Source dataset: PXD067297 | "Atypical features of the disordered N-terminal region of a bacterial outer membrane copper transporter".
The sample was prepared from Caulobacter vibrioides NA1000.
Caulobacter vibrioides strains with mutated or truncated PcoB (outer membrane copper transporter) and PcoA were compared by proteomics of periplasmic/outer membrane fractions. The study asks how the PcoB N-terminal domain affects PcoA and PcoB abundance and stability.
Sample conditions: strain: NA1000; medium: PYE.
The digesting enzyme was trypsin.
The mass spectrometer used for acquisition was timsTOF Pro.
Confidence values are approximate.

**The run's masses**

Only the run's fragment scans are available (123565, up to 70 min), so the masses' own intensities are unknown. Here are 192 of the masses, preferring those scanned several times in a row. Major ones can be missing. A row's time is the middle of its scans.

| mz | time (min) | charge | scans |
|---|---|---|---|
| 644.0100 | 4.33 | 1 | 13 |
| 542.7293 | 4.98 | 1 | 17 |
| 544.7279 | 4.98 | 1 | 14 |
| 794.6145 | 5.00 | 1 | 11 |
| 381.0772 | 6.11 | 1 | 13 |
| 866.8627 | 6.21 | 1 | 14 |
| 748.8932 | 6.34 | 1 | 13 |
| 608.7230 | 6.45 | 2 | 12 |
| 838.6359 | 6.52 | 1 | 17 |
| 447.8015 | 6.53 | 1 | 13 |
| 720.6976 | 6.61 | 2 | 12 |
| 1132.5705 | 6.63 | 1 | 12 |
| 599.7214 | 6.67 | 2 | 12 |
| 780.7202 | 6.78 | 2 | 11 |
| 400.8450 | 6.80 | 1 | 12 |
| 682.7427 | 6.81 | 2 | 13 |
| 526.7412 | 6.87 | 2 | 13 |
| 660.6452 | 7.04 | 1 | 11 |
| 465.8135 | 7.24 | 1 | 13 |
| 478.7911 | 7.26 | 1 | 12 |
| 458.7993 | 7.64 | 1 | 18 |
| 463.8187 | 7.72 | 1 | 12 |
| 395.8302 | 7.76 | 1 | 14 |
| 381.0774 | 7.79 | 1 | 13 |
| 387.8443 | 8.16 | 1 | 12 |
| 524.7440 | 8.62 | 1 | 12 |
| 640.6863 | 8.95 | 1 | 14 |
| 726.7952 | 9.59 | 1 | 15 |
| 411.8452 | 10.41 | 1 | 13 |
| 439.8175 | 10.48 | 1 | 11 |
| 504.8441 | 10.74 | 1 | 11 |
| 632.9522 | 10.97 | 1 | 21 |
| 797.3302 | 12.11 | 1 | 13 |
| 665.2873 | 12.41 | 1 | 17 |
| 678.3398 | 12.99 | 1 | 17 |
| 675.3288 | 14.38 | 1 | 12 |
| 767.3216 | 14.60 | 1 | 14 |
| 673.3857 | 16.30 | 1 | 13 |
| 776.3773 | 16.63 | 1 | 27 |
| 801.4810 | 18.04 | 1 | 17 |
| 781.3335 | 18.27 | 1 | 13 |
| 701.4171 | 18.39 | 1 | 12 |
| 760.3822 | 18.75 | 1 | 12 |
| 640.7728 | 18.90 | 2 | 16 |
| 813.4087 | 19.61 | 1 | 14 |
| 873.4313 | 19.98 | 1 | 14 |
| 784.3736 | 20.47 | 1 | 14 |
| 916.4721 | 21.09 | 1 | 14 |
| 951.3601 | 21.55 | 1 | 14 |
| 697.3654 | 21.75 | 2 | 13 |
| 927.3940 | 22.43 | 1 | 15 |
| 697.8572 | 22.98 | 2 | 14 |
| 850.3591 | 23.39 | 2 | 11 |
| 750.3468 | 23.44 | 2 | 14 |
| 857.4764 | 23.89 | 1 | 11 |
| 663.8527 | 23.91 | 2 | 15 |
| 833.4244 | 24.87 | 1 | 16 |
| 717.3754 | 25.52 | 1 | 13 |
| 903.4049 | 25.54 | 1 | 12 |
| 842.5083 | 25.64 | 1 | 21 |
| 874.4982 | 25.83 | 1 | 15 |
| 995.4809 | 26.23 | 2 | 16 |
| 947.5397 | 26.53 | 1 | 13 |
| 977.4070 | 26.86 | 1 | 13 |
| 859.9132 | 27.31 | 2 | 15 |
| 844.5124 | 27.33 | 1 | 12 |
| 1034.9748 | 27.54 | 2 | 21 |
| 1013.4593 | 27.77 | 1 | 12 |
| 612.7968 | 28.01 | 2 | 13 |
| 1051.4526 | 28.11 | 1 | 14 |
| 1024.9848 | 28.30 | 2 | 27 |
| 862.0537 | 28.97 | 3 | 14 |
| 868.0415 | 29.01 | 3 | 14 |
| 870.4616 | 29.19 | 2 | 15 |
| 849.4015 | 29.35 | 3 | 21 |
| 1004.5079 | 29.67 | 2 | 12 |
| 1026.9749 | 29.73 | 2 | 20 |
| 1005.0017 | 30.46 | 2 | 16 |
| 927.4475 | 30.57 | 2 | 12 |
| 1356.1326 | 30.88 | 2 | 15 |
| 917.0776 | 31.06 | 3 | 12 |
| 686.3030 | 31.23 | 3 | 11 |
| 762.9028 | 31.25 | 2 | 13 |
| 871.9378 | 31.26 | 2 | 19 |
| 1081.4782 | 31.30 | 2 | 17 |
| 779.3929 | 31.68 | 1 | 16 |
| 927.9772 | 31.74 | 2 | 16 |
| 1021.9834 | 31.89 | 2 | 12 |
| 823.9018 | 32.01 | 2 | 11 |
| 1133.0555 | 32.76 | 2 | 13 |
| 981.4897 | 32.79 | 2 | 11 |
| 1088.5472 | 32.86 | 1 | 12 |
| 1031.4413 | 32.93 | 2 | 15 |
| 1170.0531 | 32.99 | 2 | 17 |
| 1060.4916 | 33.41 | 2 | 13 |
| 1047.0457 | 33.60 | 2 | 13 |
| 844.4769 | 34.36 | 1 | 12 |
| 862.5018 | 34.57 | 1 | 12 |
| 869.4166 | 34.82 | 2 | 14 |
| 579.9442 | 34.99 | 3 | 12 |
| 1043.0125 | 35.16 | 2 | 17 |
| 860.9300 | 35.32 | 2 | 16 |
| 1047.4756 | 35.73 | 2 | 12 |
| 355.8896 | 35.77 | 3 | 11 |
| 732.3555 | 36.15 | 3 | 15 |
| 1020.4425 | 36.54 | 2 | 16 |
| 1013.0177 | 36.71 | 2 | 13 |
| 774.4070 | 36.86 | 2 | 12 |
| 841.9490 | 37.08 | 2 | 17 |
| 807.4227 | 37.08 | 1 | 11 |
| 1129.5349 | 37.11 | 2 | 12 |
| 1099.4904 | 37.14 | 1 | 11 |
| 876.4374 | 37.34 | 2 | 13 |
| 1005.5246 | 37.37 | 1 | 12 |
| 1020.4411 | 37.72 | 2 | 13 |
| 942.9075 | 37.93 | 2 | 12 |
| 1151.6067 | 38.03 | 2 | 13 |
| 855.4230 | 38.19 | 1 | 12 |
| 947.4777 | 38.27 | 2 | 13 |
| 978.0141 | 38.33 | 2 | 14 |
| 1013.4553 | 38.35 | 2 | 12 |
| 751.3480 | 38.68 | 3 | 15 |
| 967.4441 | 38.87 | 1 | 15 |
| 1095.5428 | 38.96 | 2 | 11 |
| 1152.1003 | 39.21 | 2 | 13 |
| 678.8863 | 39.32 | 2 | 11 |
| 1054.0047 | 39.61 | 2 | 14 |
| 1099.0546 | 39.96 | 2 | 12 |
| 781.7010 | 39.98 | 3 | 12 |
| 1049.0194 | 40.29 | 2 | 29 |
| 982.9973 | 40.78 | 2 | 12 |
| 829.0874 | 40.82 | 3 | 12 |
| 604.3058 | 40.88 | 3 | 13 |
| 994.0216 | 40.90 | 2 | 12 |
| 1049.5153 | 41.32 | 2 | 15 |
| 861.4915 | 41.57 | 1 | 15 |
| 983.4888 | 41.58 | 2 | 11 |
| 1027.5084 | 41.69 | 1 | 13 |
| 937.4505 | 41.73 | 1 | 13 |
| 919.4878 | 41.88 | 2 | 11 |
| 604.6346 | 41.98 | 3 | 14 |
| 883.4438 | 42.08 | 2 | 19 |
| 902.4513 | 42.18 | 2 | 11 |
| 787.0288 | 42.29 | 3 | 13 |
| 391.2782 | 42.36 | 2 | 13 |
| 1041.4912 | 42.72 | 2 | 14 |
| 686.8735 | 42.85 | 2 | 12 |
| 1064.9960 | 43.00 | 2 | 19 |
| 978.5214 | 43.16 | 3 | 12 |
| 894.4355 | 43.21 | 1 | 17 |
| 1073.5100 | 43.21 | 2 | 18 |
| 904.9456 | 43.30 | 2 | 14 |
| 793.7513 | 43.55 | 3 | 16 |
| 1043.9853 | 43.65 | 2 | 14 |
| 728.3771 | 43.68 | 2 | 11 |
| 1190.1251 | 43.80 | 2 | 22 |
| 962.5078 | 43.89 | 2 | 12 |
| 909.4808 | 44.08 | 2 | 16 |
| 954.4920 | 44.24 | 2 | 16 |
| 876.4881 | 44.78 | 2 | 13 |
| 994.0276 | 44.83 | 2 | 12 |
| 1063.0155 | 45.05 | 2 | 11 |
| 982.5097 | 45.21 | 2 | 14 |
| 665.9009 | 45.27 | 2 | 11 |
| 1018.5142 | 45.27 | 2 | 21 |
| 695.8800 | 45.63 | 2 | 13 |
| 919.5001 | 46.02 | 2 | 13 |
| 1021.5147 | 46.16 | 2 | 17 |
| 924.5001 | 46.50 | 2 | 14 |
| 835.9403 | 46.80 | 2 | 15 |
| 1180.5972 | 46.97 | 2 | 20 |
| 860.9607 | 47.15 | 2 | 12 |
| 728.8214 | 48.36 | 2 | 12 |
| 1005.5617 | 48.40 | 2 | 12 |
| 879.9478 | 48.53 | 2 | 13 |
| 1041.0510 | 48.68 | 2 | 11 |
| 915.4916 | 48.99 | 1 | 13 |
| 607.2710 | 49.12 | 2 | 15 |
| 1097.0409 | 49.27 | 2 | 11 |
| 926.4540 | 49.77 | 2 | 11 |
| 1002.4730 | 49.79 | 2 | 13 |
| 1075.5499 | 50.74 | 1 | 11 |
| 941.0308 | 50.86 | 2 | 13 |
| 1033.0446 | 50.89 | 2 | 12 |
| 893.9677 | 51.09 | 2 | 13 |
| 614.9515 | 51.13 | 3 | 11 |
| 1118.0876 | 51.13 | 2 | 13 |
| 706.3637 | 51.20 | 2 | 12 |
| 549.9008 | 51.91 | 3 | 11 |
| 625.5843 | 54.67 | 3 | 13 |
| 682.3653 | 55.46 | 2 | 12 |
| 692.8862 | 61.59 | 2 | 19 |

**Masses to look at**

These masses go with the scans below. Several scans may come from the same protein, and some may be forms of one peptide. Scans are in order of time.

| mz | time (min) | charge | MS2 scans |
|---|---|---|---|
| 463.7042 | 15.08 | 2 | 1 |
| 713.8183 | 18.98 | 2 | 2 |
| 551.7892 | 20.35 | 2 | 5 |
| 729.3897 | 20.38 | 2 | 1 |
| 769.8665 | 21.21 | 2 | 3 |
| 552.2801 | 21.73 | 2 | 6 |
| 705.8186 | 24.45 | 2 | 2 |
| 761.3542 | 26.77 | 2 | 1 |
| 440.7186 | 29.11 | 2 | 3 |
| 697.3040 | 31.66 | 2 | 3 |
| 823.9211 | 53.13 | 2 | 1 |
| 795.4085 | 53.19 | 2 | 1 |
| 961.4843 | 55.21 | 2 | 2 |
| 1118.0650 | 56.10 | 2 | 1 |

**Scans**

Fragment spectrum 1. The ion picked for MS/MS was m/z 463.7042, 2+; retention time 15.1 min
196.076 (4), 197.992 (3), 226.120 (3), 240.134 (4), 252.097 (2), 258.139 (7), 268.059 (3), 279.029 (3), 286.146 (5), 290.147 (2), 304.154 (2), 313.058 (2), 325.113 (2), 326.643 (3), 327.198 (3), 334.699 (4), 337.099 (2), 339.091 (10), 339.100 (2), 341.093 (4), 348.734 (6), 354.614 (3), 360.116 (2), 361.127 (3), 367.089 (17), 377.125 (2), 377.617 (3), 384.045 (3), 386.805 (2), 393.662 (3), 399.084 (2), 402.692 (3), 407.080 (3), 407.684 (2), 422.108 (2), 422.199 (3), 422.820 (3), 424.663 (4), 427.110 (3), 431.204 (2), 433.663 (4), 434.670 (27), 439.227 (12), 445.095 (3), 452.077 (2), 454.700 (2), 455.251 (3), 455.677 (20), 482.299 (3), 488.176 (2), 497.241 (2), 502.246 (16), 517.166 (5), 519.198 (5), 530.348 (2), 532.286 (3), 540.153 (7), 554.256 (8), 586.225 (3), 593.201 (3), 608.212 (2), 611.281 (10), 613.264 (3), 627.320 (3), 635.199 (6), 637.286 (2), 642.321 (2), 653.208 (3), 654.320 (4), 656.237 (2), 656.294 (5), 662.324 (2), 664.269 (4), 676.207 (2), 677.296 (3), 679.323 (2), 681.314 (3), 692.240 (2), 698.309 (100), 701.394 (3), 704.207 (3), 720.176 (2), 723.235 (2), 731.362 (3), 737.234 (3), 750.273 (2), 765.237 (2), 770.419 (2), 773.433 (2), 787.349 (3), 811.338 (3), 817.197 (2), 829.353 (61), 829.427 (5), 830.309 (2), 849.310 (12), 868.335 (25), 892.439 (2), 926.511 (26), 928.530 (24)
Suggested sequence: PMSGDTYR (very high)
Interpreted peaks: y3-NH3 (422.199) | y3 (439.227) | precursor-H2O++ (454.700) | b5 (488.176) | y4 (554.256) | y5 (611.281) | y6 (698.309) | y7-H2O (811.338) | y7 (829.353)

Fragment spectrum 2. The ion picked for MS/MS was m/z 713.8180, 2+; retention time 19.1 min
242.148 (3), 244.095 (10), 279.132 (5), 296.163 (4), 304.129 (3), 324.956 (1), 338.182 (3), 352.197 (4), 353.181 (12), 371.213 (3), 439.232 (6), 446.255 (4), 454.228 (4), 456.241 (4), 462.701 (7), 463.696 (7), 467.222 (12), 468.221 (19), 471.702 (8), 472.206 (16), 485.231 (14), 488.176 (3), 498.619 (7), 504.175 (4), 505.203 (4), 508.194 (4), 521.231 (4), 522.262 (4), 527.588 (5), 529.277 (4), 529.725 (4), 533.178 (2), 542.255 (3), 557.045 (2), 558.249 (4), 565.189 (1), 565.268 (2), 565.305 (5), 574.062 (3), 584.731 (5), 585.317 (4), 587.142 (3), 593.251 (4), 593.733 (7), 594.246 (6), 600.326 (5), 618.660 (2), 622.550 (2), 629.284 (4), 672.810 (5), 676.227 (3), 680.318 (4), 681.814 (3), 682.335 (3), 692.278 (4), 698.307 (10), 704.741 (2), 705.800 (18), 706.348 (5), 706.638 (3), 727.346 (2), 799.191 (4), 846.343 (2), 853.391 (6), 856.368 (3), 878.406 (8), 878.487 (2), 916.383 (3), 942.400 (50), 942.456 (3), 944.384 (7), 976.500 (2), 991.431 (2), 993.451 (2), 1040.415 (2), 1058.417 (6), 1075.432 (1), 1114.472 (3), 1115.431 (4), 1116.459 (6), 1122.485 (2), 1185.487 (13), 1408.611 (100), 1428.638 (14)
Suggested sequence: QLAGDPM[+15.9949]SGDTYR (high)
Interpreted peaks: b2 (242.148) | b3-NH3 (296.163) | y2 (338.182) | b4-H2O (352.197) | b4-NH3 (353.181) | y3 (439.232) | y8-H2O++ (462.701) | b5-H2O (467.222) | y8++ (471.702) | b5 (485.231) | int(PM[+15.9949]SGD) (504.175) | b6-NH3 (565.268) | y11-NH3++ (584.731) | y11++ (593.251) | y5-NH3 (594.246) | precursor-CH4SO++ (681.814) | y6 (698.307) | y8 (942.400) | y9-NH3 (1040.415) | y11 (1185.487)

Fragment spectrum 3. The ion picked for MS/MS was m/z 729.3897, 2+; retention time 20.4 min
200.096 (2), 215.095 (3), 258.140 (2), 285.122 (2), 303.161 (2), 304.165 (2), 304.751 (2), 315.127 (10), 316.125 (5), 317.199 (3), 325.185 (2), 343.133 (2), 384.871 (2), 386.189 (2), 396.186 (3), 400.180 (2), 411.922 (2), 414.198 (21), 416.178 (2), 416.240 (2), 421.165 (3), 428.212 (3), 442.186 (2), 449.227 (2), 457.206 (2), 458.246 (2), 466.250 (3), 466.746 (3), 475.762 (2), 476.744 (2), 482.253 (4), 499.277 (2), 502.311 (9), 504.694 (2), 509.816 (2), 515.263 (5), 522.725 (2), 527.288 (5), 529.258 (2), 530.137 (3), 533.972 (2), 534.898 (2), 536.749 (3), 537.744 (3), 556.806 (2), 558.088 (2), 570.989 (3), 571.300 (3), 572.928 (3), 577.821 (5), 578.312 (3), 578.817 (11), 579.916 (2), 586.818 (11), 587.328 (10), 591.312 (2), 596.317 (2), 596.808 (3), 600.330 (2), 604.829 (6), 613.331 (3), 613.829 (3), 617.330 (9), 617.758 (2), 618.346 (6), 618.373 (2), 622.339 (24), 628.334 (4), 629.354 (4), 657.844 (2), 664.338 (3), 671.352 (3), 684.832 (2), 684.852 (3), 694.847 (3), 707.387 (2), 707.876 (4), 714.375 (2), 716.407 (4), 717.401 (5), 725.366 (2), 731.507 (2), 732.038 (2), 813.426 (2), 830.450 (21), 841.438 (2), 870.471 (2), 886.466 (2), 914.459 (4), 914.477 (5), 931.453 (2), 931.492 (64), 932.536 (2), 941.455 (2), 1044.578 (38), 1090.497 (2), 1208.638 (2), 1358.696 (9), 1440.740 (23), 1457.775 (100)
Suggested sequence: VDAQITNVDK[+57.0215]AAR (moderate)
Interpreted peaks: a3 (258.140) | int(DAQ) (315.127) | y3 (317.199) | b4-H2O (396.186) | b4 (414.198) | int(DAQI) (428.212) | y8++ (466.250) | y4 (502.311) | b5 (527.288) | b10++ (571.300) | y10-H2O++ (577.821) | y10-NH3++ (578.312) | y10++ (586.818) | a6 (600.330) | y11-H2O++ (613.331) | y11-NH3++ (613.829) | y5 (617.330) | y11++ (622.339) | b6 (628.334) | y12-NH3++ (671.352) | y6 (716.407) | y7-NH3 (813.426) | y7 (830.450) | b8 (841.438) | y8-NH3 (914.477) | y8 (931.492) | y9 (1044.578) | y12 (1358.696) | precursor (1457.775)

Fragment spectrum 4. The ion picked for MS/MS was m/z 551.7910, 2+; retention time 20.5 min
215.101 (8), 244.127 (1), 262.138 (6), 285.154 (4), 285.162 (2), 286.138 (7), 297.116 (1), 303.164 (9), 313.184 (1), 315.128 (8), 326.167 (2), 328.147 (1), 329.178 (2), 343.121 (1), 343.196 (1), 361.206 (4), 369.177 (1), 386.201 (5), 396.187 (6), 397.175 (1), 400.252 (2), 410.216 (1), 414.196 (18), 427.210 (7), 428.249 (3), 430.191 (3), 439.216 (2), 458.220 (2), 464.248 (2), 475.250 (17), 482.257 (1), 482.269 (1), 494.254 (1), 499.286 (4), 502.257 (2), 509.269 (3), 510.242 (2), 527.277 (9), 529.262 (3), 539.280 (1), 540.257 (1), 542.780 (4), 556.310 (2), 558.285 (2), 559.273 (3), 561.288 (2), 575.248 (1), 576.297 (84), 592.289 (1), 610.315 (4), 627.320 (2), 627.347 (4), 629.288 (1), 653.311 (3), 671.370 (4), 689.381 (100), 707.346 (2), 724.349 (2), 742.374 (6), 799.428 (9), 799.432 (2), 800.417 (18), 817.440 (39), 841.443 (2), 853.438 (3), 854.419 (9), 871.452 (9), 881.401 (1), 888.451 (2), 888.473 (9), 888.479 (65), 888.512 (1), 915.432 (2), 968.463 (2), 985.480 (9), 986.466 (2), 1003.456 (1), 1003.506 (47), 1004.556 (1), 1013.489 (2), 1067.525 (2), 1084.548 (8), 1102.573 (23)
Suggested sequence: VDAQITNVDK (very high)
Interpreted peaks: b2 (215.101) | y2-H2O (244.127) | y2 (262.138) | b3 (286.138) | int(AQI) (313.184) | int(DAQ) (315.128) | y3-H2O (343.196) | y3 (361.206) | a4 (386.201) | b4-H2O (396.187) | b4-NH3 (397.175) | b4 (414.196) | int(ITNV) (428.249) | int(TNVD) (430.191) | y4-NH3 (458.220) | y4 (475.250) | a5 (499.286) | y9++ (502.257) | b5-H2O (509.269) | b5 (527.277) | precursor-H2O++ (542.780) | y5-H2O (558.285) | y5-NH3 (559.273) | y5 (576.297) | b6-H2O (610.315) | y6-H2O (671.370) | y6 (689.381) | b7-H2O (724.349) | b7 (742.374) | y7-H2O (799.432) | y7-NH3 (800.417) | y7 (817.440) | b8 (841.443) | y8-NH3 (871.452) | y8 (888.479) | y9-H2O (985.480) | y9-NH3 (986.466) | y9 (1003.506) | precursor (1102.573)

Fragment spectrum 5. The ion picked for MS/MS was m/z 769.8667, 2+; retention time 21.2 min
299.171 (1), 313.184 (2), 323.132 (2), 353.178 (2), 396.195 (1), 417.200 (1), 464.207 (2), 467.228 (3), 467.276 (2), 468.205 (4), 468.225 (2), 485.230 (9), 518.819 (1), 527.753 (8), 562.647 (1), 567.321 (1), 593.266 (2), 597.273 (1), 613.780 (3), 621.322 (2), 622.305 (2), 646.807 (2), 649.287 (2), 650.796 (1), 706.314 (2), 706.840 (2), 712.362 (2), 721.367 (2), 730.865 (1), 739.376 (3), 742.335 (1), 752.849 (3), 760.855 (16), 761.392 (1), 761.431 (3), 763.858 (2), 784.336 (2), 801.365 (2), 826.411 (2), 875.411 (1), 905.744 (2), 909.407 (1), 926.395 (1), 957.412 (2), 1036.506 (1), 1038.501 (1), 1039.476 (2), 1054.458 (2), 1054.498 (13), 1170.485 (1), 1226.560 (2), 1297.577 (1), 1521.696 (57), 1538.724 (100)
Against scan 2, this peptide measures about 112.10 Da heavier. The peaks in common include that scan's b5. Shifted by that mass, divided by the ion's charge: that scan's y8 to 1054.498 (y9 here), y8++ to 527.753 (y9++ here), y11 to 1297.577 (y12 here), y11++ to 649.287 (y12++ here).
Suggested sequence: QLAGDPMSGDTYRK (high)
Interpreted peaks: b3 (313.184) | b4-NH3 (353.178) | b5-H2O (467.228) | b5-NH3 (468.205) | b5 (485.230) | y9++ (527.753) | y4 (567.321) | y11++ (613.780) | y12++ (649.287) | y6-H2O (721.367) | y6 (739.376) | precursor-H2O++ (760.855) | y7 (826.411) | y9-H2O (1036.506) | y9 (1054.498) | y11 (1226.560) | y12 (1297.577) | precursor (1538.724)

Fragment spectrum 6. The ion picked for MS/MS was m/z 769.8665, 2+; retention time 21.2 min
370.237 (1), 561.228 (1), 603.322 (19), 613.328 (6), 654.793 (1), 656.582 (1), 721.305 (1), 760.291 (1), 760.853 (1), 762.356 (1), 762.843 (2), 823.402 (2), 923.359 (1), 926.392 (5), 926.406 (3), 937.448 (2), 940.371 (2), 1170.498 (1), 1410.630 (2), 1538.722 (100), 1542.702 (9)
Suggested sequence: KQLAGDPMSGDTYR (low)
Interpreted peaks: b6 (613.328) | precursor-H2O++ (760.853) | b8-H2O (823.402) | y8 (926.406) | y13 (1410.630) | precursor (1538.722)

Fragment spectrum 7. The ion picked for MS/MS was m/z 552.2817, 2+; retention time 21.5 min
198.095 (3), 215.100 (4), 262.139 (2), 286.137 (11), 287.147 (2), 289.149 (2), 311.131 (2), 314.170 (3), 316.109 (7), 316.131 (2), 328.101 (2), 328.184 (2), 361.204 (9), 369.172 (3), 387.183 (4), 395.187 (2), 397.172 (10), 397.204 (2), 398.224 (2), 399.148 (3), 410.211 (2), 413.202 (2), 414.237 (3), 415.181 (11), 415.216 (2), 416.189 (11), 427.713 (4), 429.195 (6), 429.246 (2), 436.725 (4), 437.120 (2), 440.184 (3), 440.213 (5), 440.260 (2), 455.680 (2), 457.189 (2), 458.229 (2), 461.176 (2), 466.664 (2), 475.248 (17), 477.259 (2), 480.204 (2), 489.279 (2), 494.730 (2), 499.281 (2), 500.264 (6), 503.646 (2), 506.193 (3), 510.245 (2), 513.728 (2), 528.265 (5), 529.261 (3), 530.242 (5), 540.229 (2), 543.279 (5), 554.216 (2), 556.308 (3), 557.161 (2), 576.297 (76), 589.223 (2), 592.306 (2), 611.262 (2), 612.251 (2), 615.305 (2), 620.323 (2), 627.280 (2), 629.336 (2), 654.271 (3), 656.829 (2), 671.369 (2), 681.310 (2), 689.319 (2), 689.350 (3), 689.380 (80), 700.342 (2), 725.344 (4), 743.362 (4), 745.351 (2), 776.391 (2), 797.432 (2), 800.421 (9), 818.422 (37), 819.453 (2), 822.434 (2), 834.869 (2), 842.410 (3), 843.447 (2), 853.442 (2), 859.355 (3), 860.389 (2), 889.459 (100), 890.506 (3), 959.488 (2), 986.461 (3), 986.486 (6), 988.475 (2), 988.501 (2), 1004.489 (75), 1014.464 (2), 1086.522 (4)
Relative to scan 4, the neutral mass is about 0.98 Da heavier. Recurring here: that scan's b2, b3, y2, y3, y4, y5 and y6. Shifted by that mass: that scan's b4 to 415.181, b5 to 528.265, b7 to 743.362, b8 to 842.410, y7 to 818.422.
Suggested sequence: VDAQ[+0.9840]ITNVDK (very high)
Interpreted peaks: b2 (215.100) | y2 (262.139) | b3 (286.137) | int(AQ[+0.9840]I) (314.170) | y3 (361.204) | a4 (387.183) | b4-H2O (397.172) | b4 (415.181) | int(AQ[+0.9840]IT) (415.216) | int(DAQ[+0.9840]I) (429.195) | y8-NH3++ (436.725) | y4-NH3 (458.229) | y4 (475.248) | b5 (528.265) | precursor-H2O++ (543.279) | y5 (576.297) | y6-H2O (671.369) | y6 (689.380) | b7-H2O (725.344) | b7 (743.362) | y7-H2O (800.421) | y7 (818.422) | b8 (842.410) | y8 (889.459) | y9-H2O (986.486) | y9 (1004.489)

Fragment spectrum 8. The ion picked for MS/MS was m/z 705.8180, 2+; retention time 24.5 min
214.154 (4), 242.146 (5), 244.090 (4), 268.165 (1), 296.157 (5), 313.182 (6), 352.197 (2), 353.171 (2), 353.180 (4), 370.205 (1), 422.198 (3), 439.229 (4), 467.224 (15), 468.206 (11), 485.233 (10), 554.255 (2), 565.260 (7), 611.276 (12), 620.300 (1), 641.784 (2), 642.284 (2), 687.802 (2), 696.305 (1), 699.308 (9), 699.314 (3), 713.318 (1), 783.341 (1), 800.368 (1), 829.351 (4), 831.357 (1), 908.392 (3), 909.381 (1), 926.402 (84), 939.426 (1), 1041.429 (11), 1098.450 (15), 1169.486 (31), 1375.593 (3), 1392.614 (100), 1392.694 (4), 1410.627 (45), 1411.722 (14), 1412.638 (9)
Against scan 2, the neutral mass is about 16.00 Da lighter. Recurring here: scan 2's b2, b5 and y3. Shifted by that mass: that scan's y8 to 926.402, y11 to 1169.486.
Suggested sequence: QLAGDPMSGDTYR (very high)
Interpreted peaks: a2 (214.154) | b2 (242.146) | b3-NH3 (296.157) | b3 (313.182) | b4-H2O (352.197) | b4-NH3 (353.180) | b4 (370.205) | y3-NH3 (422.198) | y3 (439.229) | b5-H2O (467.224) | b5-NH3 (468.206) | b5 (485.233) | y4 (554.255) | b6-NH3 (565.260) | y5 (611.276) | y12++ (641.784) | y12++ isotope (642.284) | b7-NH3 (696.305) | b7 (713.318) | b8-NH3 (783.341) | b8 (800.368) | y7 (829.351) | y8-H2O (908.392) | y8-NH3 (909.381) | y8 (926.402) | y9 (1041.429) | y10 (1098.450) | y11 (1169.486) | precursor (1410.627)

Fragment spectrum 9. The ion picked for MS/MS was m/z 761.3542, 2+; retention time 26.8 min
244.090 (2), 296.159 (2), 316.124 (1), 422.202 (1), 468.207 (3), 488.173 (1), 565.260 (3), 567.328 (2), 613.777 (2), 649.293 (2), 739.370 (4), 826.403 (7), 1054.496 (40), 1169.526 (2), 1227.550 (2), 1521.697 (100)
Against scan 5, this peptide measures about 17.03 Da lighter. Shared peaks include scan 5's y4, y6, y7, y9, y11++ and y12++. Moved by the same mass: scan 5's b3 to 296.159, b5 to 468.207.
Suggested sequence: [-17.0265]-QLAGDPMSGDTYRK (very high)
Interpreted peaks: int(AGD) (244.090) | b3 (296.159) | b5 (468.207) | b6 (565.260) | y4 (567.328) | y11++ (613.777) | y12++ (649.293) | y6 (739.370) | y7 (826.403) | y9 (1054.496) | y10 (1169.526) | precursor (1521.697)

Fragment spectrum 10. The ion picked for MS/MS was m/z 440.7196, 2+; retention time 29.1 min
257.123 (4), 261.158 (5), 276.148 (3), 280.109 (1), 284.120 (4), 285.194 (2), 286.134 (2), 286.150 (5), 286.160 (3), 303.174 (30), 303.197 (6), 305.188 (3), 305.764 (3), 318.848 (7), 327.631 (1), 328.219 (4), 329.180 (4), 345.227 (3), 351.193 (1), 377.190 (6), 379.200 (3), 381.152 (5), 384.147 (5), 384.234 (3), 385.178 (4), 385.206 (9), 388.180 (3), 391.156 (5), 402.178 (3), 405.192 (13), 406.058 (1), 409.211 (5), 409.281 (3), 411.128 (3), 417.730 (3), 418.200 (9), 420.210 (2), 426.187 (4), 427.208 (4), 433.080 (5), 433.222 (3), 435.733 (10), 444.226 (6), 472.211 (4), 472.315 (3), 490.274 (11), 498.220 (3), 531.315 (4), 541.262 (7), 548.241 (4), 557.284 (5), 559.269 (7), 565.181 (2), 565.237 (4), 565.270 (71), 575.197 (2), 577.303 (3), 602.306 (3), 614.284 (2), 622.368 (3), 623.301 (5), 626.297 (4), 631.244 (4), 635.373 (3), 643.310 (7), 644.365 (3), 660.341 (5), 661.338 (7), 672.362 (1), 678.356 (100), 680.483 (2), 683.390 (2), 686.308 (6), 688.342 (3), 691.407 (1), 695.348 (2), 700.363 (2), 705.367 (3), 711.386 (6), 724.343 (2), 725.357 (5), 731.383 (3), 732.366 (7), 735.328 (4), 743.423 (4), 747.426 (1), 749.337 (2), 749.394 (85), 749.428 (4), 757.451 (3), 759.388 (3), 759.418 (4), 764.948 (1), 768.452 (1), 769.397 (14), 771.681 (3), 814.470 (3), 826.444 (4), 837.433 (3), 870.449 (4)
Suggested sequence: MALFDQR (very high)
Interpreted peaks: int(LF) (261.158) | y2-NH3 (286.150) | y2 (303.174) | y3 (418.200) | y4-NH3 (548.241) | y4 (565.270) | y5-H2O (660.341) | y5-NH3 (661.338) | y5 (678.356) | y6-H2O (731.383) | y6-NH3 (732.366) | y6 (749.394)

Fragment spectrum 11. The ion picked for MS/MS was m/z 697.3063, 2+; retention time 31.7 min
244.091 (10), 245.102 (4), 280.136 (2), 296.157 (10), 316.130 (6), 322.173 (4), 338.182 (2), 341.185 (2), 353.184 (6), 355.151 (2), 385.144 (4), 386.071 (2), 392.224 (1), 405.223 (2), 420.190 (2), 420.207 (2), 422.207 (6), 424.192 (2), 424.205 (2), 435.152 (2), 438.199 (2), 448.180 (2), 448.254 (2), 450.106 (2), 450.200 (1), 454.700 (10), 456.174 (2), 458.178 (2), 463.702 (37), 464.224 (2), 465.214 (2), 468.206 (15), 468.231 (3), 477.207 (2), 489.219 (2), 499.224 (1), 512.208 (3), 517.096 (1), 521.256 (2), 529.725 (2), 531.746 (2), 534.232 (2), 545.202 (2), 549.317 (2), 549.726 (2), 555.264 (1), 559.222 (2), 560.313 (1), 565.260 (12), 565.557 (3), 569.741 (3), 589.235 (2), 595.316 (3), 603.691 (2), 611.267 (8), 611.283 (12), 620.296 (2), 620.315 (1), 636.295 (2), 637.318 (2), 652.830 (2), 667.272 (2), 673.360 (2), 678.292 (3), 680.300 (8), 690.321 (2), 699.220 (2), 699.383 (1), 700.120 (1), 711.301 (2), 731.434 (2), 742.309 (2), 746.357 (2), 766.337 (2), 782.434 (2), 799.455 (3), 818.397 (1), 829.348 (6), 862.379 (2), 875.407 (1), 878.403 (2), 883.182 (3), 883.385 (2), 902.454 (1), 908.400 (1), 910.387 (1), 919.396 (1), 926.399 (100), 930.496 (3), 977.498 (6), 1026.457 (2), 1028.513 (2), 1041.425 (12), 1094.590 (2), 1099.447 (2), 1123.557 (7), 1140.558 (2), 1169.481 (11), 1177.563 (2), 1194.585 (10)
Against scan 8, this peptide measures about 17.02 Da lighter. Shared peaks include that scan's y5, y7, y8, y9 and y11. Moved by the same mass: scan 8's b3 to 296.157, b4 to 353.184, b5 to 468.206.
Suggested sequence: [-17.0265]-QLAGDPMSGDTYR (very high)
Interpreted peaks: int(AGD) (244.091) | b3 (296.157) | int(PMS) (316.130) | y2 (338.182) | b4 (353.184) | y3-NH3 (422.207) | b5-H2O (450.200) | y8-H2O++ (454.700) | y8++ (463.702) | b5 (468.206) | y9-H2O++ (512.208) | y10++ (549.726) | b6 (565.260) | y5 (611.283) | b7-H2O (678.292) | y6-H2O (680.300) | y7 (829.348) | y8-H2O (908.400) | y8 (926.399) | y9 (1041.425) | y11 (1169.481)

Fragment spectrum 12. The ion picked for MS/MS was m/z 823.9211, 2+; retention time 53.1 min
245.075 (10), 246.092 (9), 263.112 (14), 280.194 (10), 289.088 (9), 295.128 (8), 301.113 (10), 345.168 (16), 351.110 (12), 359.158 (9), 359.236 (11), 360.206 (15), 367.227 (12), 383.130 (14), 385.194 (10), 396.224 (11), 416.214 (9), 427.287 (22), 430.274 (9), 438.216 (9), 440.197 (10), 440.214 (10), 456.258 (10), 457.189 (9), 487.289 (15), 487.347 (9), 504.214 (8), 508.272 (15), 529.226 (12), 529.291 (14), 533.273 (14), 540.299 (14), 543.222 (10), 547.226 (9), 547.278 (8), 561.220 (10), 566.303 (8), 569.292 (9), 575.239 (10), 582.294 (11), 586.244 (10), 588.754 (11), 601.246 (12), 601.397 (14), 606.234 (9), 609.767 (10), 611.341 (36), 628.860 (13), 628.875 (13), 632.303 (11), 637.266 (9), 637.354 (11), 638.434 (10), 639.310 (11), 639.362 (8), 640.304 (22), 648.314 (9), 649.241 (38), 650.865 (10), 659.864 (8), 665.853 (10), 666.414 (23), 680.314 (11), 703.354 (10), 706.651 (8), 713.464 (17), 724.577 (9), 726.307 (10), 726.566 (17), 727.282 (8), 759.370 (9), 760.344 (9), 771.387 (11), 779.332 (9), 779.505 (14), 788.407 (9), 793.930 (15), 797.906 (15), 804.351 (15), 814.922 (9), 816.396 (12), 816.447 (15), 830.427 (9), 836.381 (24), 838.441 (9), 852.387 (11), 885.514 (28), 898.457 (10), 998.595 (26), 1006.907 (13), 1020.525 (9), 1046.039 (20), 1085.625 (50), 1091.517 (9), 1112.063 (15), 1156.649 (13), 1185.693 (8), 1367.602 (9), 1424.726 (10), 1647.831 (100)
Suggested sequence: GSSDSGASLGDILGAALR (very high)
Interpreted peaks: y3 (359.236) | y4 (430.274) | y5 (487.289) | b8 (649.241) | y14++ (650.865) | y7 (713.464) | precursor-H2O++ (814.922) | y9 (885.514) | y10 (998.595) | y11 (1085.625) | y12 (1156.649)

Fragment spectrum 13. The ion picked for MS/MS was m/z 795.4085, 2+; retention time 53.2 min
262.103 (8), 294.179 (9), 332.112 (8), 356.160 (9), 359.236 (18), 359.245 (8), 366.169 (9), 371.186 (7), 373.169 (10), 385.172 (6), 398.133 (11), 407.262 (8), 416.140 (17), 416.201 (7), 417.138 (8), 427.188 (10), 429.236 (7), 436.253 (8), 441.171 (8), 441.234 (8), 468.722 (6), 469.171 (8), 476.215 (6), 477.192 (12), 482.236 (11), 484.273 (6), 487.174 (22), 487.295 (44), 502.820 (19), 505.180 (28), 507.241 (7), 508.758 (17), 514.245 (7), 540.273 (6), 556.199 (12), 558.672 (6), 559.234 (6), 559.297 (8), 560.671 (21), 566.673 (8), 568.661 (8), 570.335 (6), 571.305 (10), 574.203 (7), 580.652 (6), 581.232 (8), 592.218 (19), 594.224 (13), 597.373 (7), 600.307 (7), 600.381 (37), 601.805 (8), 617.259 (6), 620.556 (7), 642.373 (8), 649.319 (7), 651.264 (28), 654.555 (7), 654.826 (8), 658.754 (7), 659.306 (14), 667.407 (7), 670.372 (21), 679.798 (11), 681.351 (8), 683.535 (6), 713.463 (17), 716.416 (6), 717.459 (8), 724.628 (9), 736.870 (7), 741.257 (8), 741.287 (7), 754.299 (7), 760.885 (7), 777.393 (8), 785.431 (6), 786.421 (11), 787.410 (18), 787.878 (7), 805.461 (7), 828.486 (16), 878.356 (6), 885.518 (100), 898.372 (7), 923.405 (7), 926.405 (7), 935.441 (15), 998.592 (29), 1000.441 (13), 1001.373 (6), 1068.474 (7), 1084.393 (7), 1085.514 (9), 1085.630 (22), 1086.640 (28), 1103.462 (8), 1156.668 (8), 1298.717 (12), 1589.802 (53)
Compared with scan 12, this peptide measures about 57.03 Da lighter. Shared peaks include scan 12's y3, y5, y7, y9, y10, y11 and y12. Moved by the same mass: that scan's b8 to 592.218 (b7 here).
Suggested sequence: SSDSGASLGDILGAALR (very high)
Interpreted peaks: a3 (262.103) | y3 (359.236) | int(SLGD) (373.169) | b5-H2O (416.140) | a6 (477.192) | b6-H2O (487.174) | y5 (487.295) | b6 (505.180) | y12-NH3++ (570.335) | b7-H2O (574.203) | b7 (592.218) | y6 (600.381) | y7 (713.463) | y8 (828.486) | y9 (885.518) | y10 (998.592) | b12-H2O (1085.514) | y11 (1085.630) | y11 isotope (1086.640) | y12 (1156.668) | precursor (1589.802)

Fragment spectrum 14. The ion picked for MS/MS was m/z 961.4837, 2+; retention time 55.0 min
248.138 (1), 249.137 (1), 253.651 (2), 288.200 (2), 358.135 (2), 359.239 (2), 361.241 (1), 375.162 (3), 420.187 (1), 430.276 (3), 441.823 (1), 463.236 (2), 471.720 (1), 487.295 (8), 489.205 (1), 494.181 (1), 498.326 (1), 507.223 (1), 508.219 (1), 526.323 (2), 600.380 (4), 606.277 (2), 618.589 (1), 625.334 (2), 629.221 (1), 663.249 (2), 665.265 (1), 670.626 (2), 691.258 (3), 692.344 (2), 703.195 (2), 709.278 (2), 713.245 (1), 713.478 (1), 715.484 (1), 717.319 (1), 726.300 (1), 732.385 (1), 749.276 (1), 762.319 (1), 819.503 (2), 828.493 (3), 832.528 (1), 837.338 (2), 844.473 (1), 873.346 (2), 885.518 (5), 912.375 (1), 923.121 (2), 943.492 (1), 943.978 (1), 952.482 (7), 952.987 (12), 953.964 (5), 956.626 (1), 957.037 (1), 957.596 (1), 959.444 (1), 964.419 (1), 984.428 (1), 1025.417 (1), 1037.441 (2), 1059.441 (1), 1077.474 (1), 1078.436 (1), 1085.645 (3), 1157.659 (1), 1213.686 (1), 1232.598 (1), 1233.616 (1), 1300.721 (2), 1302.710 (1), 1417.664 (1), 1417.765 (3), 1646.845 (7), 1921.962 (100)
Compared with scan 12, this peptide measures about 275.13 Da heavier. Recurring here: that scan's y3, y4, y5, y7, y9 and y11.
Suggested sequence: QFGSSDSGASLGDILGAALR (very high)
Interpreted peaks: a2 (248.138) | y2 (288.200) | y3 (359.239) | b4 (420.187) | y4 (430.276) | y5 (487.295) | b5-H2O (489.205) | b5 (507.223) | y6 (600.380) | b7-H2O (691.258) | b7 (709.278) | y7 (713.478) | b8-NH3 (749.276) | y8 (828.493) | b9 (837.338) | y9 (885.518) | precursor-H2O++ (952.482) | precursor-NH3++ (952.987) | b11 (1037.441) | y11 (1085.645) | y13 (1213.686) | y14 (1300.721) | b15-H2O (1417.664) | y18 (1646.845) | precursor (1921.962)

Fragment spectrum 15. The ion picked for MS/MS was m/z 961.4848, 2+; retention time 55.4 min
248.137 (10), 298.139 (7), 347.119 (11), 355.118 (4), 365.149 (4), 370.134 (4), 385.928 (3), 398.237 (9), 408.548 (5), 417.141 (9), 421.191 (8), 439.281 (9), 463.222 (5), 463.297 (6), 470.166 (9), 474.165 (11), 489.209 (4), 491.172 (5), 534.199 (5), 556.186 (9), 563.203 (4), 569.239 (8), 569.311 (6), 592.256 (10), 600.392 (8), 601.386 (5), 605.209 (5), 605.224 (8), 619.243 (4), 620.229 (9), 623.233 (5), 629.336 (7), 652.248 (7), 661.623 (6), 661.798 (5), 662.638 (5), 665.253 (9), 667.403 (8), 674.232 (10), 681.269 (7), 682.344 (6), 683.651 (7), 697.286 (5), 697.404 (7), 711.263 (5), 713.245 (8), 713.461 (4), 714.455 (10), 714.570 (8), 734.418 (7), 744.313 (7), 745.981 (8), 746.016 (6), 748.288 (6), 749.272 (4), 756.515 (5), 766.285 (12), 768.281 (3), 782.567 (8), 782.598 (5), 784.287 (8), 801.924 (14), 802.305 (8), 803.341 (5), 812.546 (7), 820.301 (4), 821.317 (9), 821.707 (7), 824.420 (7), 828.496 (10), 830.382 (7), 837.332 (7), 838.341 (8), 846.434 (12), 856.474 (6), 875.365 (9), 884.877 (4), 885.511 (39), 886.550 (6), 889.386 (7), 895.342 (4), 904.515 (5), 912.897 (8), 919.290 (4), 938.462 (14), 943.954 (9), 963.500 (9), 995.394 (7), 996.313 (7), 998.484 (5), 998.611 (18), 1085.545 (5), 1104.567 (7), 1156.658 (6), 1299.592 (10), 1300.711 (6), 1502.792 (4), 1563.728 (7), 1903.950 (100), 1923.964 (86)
Same precursor as scan 14 and at about the same time. Recurring here: that scan's b9, y6, y7, y8, y9 and y14.
Suggested sequence: QFGSSDSGASLGDILGAALR (very high)
Interpreted peaks: a2 (248.137) | b5-H2O (489.209) | y6 (600.392) | b6-NH3 (605.224) | y7 (713.461) | b8-H2O (748.288) | b8-NH3 (749.272) | b8 (766.285) | b9-NH3 (820.301) | y8 (828.496) | b9 (837.332) | b9 isotope (838.341) | y9 (885.511) | y10 (998.611) | y12 (1156.658) | y14 (1300.711) | y16 (1502.792) | b17 (1563.728)

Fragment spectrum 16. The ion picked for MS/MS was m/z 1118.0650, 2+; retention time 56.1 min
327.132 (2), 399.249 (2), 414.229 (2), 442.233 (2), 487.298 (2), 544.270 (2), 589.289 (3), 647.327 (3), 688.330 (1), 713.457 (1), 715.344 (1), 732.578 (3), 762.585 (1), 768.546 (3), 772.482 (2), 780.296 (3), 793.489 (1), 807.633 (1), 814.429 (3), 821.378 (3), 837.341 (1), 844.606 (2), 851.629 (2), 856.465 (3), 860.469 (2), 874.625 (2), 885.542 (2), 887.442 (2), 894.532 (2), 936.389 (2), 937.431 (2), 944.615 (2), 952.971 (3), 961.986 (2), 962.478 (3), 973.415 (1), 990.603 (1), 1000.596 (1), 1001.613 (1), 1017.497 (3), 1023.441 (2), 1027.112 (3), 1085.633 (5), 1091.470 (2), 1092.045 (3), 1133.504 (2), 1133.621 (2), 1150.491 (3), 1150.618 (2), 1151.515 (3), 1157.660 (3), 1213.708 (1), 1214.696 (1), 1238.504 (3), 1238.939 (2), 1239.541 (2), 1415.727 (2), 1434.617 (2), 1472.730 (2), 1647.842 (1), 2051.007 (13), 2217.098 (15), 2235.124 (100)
Relative to scan 14, the neutral mass is about 313.16 Da heavier. The peaks in common include that scan's y5, y11 and y13. Shifted by that mass: that scan's b9 to 1150.491 (b12 here).
Suggested sequence: AIEQFGSSDSGASLGDILGAALR (high)
Interpreted peaks: b4 (442.233) | y5 (487.298) | b5 (589.289) | y7 (713.457) | b7-H2O (715.344) | y20-NH3++ (952.971) | y21-NH3++ (1017.497) | y11 (1085.633) | b12 (1150.491) | y13 (1213.708) | y15 (1415.727) | y21 (2051.007) | precursor (2235.124)

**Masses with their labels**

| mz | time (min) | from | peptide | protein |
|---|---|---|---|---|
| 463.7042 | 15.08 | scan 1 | PMSGDTYR | 30S ribosomal protein S1 (A0A0H3CCW5) |
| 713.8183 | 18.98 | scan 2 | QLAGDPM[+15.9949]SGDTYR | 30S ribosomal protein S1 (A0A0H3CCW5) |
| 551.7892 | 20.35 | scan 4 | VDAQITNVDK | 30S ribosomal protein S1 (A0A0H3CCW5) |
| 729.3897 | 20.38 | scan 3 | VDAQITNVDK[+57.0215]AAR (uncertain) | 30S ribosomal protein S1 (A0A0H3CCW5), if the peptide is right |
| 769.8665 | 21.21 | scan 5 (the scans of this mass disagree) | QLAGDPMSGDTYRK | 30S ribosomal protein S1 (A0A0H3CCW5) |
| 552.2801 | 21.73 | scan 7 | VDAQ[+0.9840]ITNVDK | 30S ribosomal protein S1 (A0A0H3CCW5) |
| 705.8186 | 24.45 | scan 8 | QLAGDPMSGDTYR | 30S ribosomal protein S1 (A0A0H3CCW5) |
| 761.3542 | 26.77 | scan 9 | [-17.0265]-QLAGDPMSGDTYRK | 30S ribosomal protein S1 (A0A0H3CCW5) |
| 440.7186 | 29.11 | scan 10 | MALFDQR | Proline iminopeptidase (A0A0H3C7R9) |
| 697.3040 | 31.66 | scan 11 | [-17.0265]-QLAGDPMSGDTYR | 30S ribosomal protein S1 (A0A0H3CCW5) |
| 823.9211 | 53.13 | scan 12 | GSSDSGASLGDILGAALR | 30S ribosomal protein S1 (A0A0H3CCW5) |
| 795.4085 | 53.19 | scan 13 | SSDSGASLGDILGAALR | 30S ribosomal protein S1 (A0A0H3CCW5) |
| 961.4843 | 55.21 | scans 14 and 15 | QFGSSDSGASLGDILGAALR | 30S ribosomal protein S1 (A0A0H3CCW5) |
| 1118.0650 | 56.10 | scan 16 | AIEQFGSSDSGASLGDILGAALR | 30S ribosomal protein S1 (A0A0H3CCW5) |

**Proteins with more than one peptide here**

- Scans 1, 2, 4, 5, 7, 8, 9, 11, 12, 13, 14, 15 and 16: 8 peptides of 30S ribosomal protein S1 (CCNA_03702, A0A0H3CCW5). These scans cover residues 445-458, 512-521 and 541-563 of its 569 residues. Scans 3 and 6 may belong here too.